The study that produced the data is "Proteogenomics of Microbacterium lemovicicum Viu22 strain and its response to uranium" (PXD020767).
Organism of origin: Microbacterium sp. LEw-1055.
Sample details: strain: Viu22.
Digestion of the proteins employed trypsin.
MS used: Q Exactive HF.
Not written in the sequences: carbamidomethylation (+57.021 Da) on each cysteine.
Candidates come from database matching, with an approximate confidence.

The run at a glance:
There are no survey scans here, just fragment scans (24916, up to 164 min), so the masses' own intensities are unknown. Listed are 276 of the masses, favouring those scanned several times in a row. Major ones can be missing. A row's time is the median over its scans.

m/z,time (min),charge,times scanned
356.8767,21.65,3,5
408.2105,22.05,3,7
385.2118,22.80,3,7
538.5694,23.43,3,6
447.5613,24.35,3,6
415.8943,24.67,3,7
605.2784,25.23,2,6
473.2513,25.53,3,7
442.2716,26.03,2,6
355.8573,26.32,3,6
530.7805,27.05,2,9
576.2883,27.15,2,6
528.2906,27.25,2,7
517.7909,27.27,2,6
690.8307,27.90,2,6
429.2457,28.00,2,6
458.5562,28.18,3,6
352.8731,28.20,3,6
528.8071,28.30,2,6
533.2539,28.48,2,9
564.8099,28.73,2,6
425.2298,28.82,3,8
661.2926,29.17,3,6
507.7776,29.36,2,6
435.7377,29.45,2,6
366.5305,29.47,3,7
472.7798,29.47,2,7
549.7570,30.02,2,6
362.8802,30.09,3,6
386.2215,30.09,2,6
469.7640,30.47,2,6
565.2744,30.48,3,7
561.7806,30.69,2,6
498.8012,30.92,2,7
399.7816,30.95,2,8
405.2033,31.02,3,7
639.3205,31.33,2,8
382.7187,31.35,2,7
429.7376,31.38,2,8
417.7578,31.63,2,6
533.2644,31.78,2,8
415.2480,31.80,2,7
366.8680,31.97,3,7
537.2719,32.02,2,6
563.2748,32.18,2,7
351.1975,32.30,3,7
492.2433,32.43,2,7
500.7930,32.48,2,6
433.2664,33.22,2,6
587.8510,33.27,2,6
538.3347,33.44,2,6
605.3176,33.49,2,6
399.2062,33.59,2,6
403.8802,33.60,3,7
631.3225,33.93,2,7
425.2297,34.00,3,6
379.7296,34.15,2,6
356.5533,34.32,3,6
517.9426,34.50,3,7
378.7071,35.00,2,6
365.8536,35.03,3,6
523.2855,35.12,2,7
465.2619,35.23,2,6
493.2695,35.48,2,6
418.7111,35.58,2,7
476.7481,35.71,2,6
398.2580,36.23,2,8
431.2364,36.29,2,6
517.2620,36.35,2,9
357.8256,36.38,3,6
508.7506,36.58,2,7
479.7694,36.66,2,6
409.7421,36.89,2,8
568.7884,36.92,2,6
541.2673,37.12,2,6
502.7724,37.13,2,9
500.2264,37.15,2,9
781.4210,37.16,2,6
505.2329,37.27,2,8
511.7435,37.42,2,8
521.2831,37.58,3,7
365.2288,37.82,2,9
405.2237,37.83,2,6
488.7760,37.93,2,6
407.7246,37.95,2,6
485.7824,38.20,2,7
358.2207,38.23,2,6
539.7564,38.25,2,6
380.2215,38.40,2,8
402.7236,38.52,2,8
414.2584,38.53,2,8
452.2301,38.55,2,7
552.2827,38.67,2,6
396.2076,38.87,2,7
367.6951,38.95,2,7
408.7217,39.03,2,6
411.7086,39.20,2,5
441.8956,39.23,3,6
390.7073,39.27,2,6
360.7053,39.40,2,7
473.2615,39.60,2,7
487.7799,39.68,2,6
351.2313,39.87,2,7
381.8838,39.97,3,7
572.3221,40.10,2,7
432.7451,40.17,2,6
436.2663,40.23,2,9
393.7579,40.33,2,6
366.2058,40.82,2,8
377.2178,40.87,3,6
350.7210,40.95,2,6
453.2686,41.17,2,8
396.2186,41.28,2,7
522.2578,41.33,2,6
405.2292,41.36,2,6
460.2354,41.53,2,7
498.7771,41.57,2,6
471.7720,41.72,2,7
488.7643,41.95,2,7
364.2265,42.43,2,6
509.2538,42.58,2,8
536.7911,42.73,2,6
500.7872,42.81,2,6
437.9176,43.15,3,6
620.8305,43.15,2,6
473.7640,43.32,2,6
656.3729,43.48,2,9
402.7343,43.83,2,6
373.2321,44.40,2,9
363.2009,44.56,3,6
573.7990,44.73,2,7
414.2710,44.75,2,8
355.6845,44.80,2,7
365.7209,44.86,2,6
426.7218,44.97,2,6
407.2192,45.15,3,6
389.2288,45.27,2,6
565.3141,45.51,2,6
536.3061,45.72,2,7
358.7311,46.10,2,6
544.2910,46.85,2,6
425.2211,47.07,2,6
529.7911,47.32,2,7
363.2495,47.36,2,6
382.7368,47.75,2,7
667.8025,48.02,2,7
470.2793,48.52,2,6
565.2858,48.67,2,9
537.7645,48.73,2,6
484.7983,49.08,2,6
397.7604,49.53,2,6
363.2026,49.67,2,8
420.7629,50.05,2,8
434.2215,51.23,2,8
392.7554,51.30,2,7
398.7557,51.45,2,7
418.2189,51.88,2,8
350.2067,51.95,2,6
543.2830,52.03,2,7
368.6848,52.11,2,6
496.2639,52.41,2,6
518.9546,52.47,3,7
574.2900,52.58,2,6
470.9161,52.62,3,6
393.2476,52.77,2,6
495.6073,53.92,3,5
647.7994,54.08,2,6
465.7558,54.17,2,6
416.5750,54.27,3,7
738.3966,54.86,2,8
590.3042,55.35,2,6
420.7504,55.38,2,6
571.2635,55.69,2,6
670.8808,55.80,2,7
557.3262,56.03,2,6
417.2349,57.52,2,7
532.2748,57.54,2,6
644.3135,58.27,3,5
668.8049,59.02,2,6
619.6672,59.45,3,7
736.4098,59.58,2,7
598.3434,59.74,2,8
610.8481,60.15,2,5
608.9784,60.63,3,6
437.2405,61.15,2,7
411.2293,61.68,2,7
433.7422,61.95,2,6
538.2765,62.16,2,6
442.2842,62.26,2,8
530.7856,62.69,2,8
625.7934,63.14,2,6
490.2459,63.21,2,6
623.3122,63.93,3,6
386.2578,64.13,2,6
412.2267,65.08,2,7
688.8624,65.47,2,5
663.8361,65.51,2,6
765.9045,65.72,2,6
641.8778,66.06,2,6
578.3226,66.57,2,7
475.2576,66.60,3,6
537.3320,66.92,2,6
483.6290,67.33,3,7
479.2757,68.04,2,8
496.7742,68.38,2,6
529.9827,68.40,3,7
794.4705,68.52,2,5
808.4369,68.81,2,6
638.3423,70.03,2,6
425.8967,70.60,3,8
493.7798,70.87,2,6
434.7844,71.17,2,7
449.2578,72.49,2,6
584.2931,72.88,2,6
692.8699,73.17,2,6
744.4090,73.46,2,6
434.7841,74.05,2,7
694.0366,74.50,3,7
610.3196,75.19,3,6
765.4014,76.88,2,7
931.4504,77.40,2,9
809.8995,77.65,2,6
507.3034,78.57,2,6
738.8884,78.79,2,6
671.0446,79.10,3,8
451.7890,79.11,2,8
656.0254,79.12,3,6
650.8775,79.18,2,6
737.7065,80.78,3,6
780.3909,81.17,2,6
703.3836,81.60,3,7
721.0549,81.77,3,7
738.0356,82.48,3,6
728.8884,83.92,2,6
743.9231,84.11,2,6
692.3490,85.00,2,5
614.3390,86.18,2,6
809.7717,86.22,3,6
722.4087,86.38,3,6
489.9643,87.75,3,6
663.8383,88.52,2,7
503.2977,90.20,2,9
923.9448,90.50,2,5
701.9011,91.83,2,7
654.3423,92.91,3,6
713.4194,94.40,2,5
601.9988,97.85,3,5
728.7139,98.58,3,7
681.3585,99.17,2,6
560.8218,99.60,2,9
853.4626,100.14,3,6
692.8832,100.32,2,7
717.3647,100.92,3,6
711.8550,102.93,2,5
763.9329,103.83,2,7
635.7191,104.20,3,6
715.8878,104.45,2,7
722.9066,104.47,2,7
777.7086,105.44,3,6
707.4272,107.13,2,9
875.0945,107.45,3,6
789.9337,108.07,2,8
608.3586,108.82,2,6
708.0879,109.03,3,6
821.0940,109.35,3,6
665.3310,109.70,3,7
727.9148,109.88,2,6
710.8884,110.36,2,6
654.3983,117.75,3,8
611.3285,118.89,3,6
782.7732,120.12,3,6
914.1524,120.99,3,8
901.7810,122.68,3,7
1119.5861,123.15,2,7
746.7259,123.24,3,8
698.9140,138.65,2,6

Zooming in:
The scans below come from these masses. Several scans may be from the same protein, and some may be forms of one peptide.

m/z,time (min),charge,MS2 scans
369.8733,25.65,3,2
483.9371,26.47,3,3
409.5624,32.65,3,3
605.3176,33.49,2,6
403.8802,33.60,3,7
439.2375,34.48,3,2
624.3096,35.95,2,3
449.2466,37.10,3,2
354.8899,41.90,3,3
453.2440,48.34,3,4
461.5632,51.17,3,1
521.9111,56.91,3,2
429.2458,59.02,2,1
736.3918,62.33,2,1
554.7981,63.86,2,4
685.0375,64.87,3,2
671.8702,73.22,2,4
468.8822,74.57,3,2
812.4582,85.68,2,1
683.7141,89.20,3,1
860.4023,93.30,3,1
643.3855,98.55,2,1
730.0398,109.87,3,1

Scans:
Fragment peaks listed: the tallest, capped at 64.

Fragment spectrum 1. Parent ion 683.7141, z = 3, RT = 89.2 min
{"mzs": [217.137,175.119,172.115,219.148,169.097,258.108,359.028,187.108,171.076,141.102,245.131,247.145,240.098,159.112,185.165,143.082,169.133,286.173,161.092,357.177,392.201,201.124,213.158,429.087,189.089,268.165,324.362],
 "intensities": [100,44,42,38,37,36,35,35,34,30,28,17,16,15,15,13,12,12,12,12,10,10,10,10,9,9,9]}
Top candidate: no reliable match

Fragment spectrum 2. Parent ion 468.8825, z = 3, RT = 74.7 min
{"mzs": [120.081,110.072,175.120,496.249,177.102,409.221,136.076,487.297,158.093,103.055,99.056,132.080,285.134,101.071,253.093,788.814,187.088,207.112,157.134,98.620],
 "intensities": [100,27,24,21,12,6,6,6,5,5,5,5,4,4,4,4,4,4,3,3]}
Top candidate: GFFHDGTFSSFR
Match confidence: very likely, 90%
Fragment assignments: 110.072 -> immonium H; 120.081 -> immonium F; 158.093 -> y1-NH3; 175.120 -> y1; 177.102 -> a2; 187.088 -> b2-H2O; 253.093 -> int. HD; 285.134 -> int. FH; 409.221 -> y3; 496.249 -> y4

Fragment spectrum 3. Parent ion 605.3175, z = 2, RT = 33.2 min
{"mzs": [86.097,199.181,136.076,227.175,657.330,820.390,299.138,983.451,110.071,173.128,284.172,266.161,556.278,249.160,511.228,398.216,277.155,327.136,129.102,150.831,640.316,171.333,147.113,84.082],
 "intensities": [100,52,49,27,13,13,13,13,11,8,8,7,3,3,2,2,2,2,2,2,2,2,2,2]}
Top candidate: ILYYTGTNHK
Match confidence: near certain, 99%
Fragment assignments: 84.082 -> immonium K-NH3; 86.097 -> immonium L/I; 110.071 -> immonium H; 129.102 -> y1-H2O; 136.076 -> immonium Y; 147.113 -> y1; 199.181 -> a2; 227.175 -> b2; 249.160 -> int. LY-CO; 266.161 -> y2-H2O; 277.155 -> int. LY; 284.172 -> y2; 398.216 -> y3; 556.278 -> y5; 640.316 -> y6-NH3; 657.330 -> y6; 820.390 -> y7; 983.451 -> y8

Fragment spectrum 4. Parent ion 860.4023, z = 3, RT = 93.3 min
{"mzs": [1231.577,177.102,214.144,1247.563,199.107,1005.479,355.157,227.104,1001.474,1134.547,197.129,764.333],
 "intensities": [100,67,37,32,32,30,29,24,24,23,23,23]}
Top candidate: GFTQDDSHLFVTPEQLEEETTR
Match confidence: toss-up, 60%
Fragment assignments: 177.102 -> a2; 199.107 -> int. TP; 355.157 -> int. PEQ; 764.333 -> y6; 1005.479 -> y8; 1231.577 -> y10; 1247.563 -> b11

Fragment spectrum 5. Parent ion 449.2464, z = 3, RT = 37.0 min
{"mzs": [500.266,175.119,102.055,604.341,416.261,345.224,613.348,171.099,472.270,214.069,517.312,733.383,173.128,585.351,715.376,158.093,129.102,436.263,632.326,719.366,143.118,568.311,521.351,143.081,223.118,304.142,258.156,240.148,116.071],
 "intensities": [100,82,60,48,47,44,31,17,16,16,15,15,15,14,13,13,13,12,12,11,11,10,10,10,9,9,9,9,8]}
Top candidate: M(ox)RPVIESTAGIR
Match confidence: near certain, 99%
Fragment assignments: 102.055 -> immonium E; 158.093 -> y1-NH3; 175.119 -> y1; 304.142 -> b2; 345.224 -> y3; 416.261 -> y4; 436.263 -> b4-CH4SO; 472.270 -> a4; 500.266 -> b4; 517.312 -> y5; 585.351 -> a5; 604.341 -> y6; 613.348 -> b5; 715.376 -> y7-H2O; 733.383 -> y7

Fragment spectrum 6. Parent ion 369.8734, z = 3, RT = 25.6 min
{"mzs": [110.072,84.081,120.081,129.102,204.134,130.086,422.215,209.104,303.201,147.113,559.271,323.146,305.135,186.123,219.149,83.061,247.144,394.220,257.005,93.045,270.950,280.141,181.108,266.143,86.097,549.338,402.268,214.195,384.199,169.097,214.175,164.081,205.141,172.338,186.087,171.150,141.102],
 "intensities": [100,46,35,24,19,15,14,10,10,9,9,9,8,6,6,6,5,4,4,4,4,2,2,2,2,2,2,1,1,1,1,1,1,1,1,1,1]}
Top candidate: HANVHFVVGK
Match confidence: near certain, 99%
Fragment assignments: 84.081 -> immonium K-NH3; 110.072 -> immonium H; 120.081 -> immonium F; 129.102 -> y1-H2O; 130.086 -> y1-NH3; 147.113 -> y1; 181.108 -> a2; 186.087 -> int. AN; 186.123 -> y2-H2O; 204.134 -> y2; 209.104 -> b2; 219.149 -> int. FV-CO; 247.144 -> int. FV; 280.141 -> b5 2+; 303.201 -> y3; 305.135 -> b3-H2O; 323.146 -> b3; 384.199 -> int. VHF; 394.220 -> a4; 402.268 -> y4; 422.215 -> b4; 549.338 -> y5; 559.271 -> b5

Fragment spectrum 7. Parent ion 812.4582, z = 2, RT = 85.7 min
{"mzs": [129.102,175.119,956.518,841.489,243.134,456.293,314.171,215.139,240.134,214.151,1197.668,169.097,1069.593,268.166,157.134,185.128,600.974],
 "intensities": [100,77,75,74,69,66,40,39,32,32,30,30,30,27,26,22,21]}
Top candidate: ELALQIDGTVQPIAR
Match confidence: near certain, 99%
Fragment assignments: 157.134 -> int. LA-CO; 175.119 -> y1; 185.128 -> int. LA; 215.139 -> a2; 243.134 -> b2; 314.171 -> b3; 456.293 -> y4; 841.489 -> y8; 956.518 -> y9; 1069.593 -> y10; 1197.668 -> y11

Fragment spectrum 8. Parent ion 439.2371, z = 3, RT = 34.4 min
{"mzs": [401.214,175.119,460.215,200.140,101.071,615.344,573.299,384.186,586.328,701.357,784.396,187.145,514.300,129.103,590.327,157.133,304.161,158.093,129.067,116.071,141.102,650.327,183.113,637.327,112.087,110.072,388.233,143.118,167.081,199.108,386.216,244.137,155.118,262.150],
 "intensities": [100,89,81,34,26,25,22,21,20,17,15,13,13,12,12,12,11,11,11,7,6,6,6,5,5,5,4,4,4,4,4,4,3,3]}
Top candidate: SRTDLQTLPER
Match confidence: near certain, 99%
Fragment assignments: 101.071 -> immonium Q; 112.087 -> immonium R-NH3; 158.093 -> y1-NH3; 175.119 -> y1; 244.137 -> b2; 304.161 -> y2; 384.186 -> y3-NH3; 401.214 -> y3; 460.215 -> b4; 514.300 -> y4; 573.299 -> b5; 615.344 -> y5; 701.357 -> b6; 784.396 -> b7-H2O

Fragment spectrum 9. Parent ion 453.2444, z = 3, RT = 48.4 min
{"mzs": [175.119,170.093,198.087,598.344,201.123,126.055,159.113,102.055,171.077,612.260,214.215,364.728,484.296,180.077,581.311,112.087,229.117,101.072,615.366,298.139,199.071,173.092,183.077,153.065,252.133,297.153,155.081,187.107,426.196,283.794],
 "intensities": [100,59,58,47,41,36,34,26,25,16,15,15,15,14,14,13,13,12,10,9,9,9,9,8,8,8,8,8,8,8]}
Top candidate: no confident match

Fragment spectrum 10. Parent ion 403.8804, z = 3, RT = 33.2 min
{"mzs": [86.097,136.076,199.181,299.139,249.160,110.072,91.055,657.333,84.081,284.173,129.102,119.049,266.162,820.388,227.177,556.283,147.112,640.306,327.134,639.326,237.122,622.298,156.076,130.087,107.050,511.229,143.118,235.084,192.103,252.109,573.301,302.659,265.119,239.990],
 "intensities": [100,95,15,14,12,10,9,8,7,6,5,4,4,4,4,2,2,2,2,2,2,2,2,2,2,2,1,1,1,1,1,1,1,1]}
Same neutral mass as scan 3, at another charge and at about the same time. Recurring here: that scan's b2, y1, y2, y5, y6 and y7.
Top candidate: ILYYTGTNHK
Match confidence: near certain, 99%
Fragment assignments: 84.081 -> immonium K-NH3; 86.097 -> immonium L/I; 110.072 -> immonium H; 129.102 -> y1-H2O; 130.087 -> y1-NH3; 136.076 -> immonium Y; 147.112 -> y1; 199.181 -> a2; 227.177 -> b2; 237.122 -> int. YT-CO; 252.109 -> int. NH; 265.119 -> int. YT; 266.162 -> y2-H2O; 284.173 -> y2; 299.139 -> int. YY-CO; 327.134 -> int. YY; 556.283 -> y5; 639.326 -> y6-H2O; 640.306 -> y6-NH3; 657.333 -> y6; 820.388 -> y7

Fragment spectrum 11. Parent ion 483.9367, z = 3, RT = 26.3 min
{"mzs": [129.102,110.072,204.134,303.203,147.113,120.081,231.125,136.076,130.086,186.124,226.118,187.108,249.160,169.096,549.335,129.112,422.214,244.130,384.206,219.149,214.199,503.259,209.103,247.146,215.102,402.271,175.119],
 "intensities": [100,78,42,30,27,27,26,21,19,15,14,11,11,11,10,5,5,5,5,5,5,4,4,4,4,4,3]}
Against scan 6, the neutral mass is about 342.19 Da heavier. Shared peaks include scan 6's y1, y2, y3, y4 and y5.
Top candidate: VDKHANVHFVVGK
Match confidence: near certain, 99%
Fragment assignments: 110.072 -> immonium H; 120.081 -> immonium F; 129.102 -> y1-H2O; 130.086 -> y1-NH3; 147.113 -> y1; 186.124 -> y2-H2O; 187.108 -> a2; 204.134 -> y2; 209.103 -> int. HA; 215.102 -> b2; 219.149 -> int. FV-CO; 244.130 -> int. DK; 247.146 -> int. FV; 303.203 -> y3; 384.206 -> int. VHF; 402.271 -> y4; 422.214 -> int. HANV; 549.335 -> y5

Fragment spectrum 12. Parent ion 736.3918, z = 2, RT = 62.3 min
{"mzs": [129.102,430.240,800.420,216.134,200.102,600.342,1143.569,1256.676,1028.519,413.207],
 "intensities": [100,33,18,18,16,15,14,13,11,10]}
Top candidate: SKLDDLAEAVPGTR
Match confidence: very likely, 90%
Fragment assignments: 216.134 -> b2; 413.207 -> y4-NH3; 430.240 -> y4; 600.342 -> y6; 800.420 -> y8; 1028.519 -> y10; 1143.569 -> y11

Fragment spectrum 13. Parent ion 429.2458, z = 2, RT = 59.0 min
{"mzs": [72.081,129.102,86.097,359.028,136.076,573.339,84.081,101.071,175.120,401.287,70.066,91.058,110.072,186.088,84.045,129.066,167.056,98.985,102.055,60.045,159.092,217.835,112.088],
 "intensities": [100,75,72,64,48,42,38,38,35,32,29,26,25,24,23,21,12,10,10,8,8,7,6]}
Top candidate: GAGVGDLLR
Match confidence: near certain, 99%
Fragment assignments: 72.081 -> immonium V; 86.097 -> immonium L/I; 101.071 -> a2; 112.088 -> immonium R-NH3; 129.066 -> b2; 175.120 -> y1; 186.088 -> b3; 401.287 -> y3; 573.339 -> y5

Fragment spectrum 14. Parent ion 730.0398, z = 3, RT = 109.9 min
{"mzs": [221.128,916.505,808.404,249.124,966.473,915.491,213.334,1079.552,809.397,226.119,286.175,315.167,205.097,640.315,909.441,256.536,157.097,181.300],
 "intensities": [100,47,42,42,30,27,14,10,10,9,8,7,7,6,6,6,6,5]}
Top candidate: TFLSDFGVELLGTPAPHGSSR
Match confidence: very likely, 90%
Fragment assignments: 157.097 -> int. GV; 205.097 -> int. FG; 221.128 -> a2; 249.124 -> b2; 640.315 -> y6; 808.404 -> y8; 909.441 -> y9; 966.473 -> y10; 1079.552 -> y11

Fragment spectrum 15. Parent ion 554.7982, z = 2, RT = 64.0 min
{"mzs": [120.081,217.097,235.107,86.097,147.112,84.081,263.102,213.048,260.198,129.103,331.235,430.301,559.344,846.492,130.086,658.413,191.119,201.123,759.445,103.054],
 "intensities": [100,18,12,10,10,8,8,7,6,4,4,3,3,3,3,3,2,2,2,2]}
Top candidate: FDSTVEVALK
Match confidence: near certain, 99%
Fragment assignments: 84.081 -> immonium K-NH3; 86.097 -> immonium L/I; 120.081 -> immonium F; 129.103 -> y1-H2O; 130.086 -> y1-NH3; 147.112 -> y1; 201.123 -> int. TV; 235.107 -> a2; 260.198 -> y2; 263.102 -> b2; 331.235 -> y3; 430.301 -> y4; 559.344 -> y5; 658.413 -> y6; 846.492 -> y8

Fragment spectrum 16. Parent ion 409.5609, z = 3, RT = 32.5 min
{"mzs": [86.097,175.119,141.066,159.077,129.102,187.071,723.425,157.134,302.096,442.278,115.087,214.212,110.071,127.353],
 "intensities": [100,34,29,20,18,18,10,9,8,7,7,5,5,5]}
Top candidate: ADDAIAARPGIR at M+1
Match confidence: very likely, 85%
Fragment assignments: 86.097 -> immonium L/I; 159.077 -> a2; 175.119 -> y1; 187.071 -> b2; 302.096 -> b3; 442.278 -> y4; 723.425 -> y7-NH3

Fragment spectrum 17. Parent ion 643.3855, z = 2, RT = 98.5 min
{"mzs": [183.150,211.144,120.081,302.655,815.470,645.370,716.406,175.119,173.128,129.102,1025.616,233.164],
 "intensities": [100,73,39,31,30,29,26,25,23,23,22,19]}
Top candidate: FLPLVATLNAAR
Match confidence: very likely, 90%
Fragment assignments: 120.081 -> immonium F; 175.119 -> y1; 183.150 -> int. LP-CO; 211.144 -> int. LP; 233.164 -> a2; 645.370 -> y6; 716.406 -> y7; 815.470 -> y8; 1025.616 -> y10

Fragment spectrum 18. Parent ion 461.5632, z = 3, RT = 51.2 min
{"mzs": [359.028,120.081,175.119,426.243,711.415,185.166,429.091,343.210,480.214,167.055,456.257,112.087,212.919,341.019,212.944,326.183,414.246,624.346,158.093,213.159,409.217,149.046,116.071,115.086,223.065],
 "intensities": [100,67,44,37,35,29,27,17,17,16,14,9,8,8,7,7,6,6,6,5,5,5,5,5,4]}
Top candidate: none found

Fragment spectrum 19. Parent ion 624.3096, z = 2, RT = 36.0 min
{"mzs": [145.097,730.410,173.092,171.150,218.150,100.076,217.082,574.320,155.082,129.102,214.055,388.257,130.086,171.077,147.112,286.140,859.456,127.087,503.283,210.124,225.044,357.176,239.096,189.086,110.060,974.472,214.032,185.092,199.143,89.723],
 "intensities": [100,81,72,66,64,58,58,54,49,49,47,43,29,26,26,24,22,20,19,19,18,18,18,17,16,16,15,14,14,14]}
Top candidate: ATTDEGVADAVAK
Match confidence: near certain, 99%
Fragment assignments: 129.102 -> y1-H2O; 130.086 -> y1-NH3; 145.097 -> a2; 147.112 -> y1; 155.082 -> b2-H2O; 173.092 -> b2; 189.086 -> int. TD-CO; 217.082 -> int. TD; 218.150 -> y2; 286.140 -> int. EGV; 357.176 -> int. EGVA; 388.257 -> y4; 503.283 -> y5; 574.320 -> y6; 730.410 -> y8; 859.456 -> y9; 974.472 -> y10

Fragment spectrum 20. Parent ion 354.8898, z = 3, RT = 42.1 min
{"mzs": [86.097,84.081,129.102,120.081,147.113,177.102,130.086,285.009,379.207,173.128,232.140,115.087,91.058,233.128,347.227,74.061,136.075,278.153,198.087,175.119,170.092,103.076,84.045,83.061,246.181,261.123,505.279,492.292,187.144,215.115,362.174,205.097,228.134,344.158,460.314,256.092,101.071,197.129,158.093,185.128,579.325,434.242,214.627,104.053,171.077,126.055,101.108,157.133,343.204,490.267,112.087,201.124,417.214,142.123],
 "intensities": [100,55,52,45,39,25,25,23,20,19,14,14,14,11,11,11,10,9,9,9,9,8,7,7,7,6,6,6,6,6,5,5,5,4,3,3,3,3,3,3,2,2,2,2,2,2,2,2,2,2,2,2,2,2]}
Top candidate: IKPYTLTVK
Match confidence: near certain, 98%
Fragment assignments: 74.061 -> y1 2+; 84.081 -> immonium K-NH3; 86.097 -> immonium L/I; 101.108 -> immonium K; 129.102 -> y1-H2O; 130.086 -> y1-NH3; 136.075 -> immonium Y; 147.113 -> y1; 246.181 -> y2; 344.158 -> int. PYT-H2O; 347.227 -> y3; 362.174 -> int. PYT; 460.314 -> y4; 490.267 -> int. KPYT

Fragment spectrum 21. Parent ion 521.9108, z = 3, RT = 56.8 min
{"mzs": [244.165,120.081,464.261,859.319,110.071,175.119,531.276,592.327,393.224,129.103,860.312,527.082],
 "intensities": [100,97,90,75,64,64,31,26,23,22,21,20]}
Top candidate: EYHAADGDLQAAFR
Match confidence: very likely, 90%
Fragment assignments: 110.071 -> immonium H; 120.081 -> immonium F; 175.119 -> y1; 393.224 -> y3; 464.261 -> y4; 592.327 -> y5; 859.319 -> b8

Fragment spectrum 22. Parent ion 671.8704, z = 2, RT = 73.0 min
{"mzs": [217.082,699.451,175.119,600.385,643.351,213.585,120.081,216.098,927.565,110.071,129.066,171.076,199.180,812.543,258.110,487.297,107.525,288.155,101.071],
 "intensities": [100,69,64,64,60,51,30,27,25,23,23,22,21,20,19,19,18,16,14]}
Top candidate: TDAQDIVIVAAAR
Match confidence: near certain, 99%
Fragment assignments: 101.071 -> immonium Q; 175.119 -> y1; 217.082 -> b2; 487.297 -> y5; 600.385 -> y6; 699.451 -> y7; 812.543 -> y8; 927.565 -> y9

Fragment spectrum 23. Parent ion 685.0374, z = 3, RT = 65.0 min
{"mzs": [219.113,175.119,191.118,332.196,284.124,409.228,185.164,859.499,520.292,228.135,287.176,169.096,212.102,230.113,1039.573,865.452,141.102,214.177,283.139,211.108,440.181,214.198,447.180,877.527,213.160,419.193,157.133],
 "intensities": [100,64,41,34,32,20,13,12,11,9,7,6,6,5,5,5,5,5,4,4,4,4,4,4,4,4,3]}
Top candidate: FAIVQTAPADYPTIRPHR
Match confidence: very likely, 90%
Fragment assignments: 141.102 -> int. AP-CO; 169.096 -> int. AP; 175.119 -> y1; 185.164 -> int. IV-CO; 191.118 -> a2; 212.102 -> int. QT-H2O; 213.160 -> int. IV; 219.113 -> b2; 228.135 -> int. VQ; 230.113 -> int. QT; 284.124 -> int. PAD; 332.196 -> b3; 409.228 -> y3; 520.292 -> y8 2+; 1039.573 -> y8

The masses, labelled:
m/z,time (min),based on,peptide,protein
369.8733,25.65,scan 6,HANVHFVVGK,rplA
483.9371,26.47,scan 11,VDKHANVHFVVGK,rplA
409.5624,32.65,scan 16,ADDAIAARPGIR at M+1,-
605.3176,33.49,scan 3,ILYYTGTNHK,-
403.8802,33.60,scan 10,ILYYTGTNHK,-
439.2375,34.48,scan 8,SRTDLQTLPER,-
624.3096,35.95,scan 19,ATTDEGVADAVAK,-
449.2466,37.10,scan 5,M(ox)RPVIESTAGIR,-
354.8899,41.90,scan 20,IKPYTLTVK,-
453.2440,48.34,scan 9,unknown,-
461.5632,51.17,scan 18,unknown,-
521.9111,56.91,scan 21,EYHAADGDLQAAFR,-
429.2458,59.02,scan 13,GAGVGDLLR,-
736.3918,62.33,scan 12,SKLDDLAEAVPGTR,-
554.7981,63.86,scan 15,FDSTVEVALK,rplA
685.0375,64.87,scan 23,FAIVQTAPADYPTIRPHR,Aminopeptidase N (A0A4Y3QPA4)
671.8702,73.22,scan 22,TDAQDIVIVAAAR,-
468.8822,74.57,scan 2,GFFHDGTFSSFR,-
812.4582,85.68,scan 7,ELALQIDGTVQPIAR,-
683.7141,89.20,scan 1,unknown,-
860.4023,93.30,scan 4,GFTQDDSHLFVTPEQLEEETTR (uncertain),-
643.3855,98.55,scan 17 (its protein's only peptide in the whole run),FLPLVATLNAAR,Xylulose kinase (A0A4Y3QNK4) (rests on one peptide)
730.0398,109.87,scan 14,TFLSDFGVELLGTPAPHGSSR,-

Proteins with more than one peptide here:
- Scans 6, 11 and 15: 3 peptides of Large ribosomal subunit protein uL1 (rplA, A0A2T7WYB0, Microbacterium testaceum). These scans cover residues 38-47 and 165-177 of its 230 residues.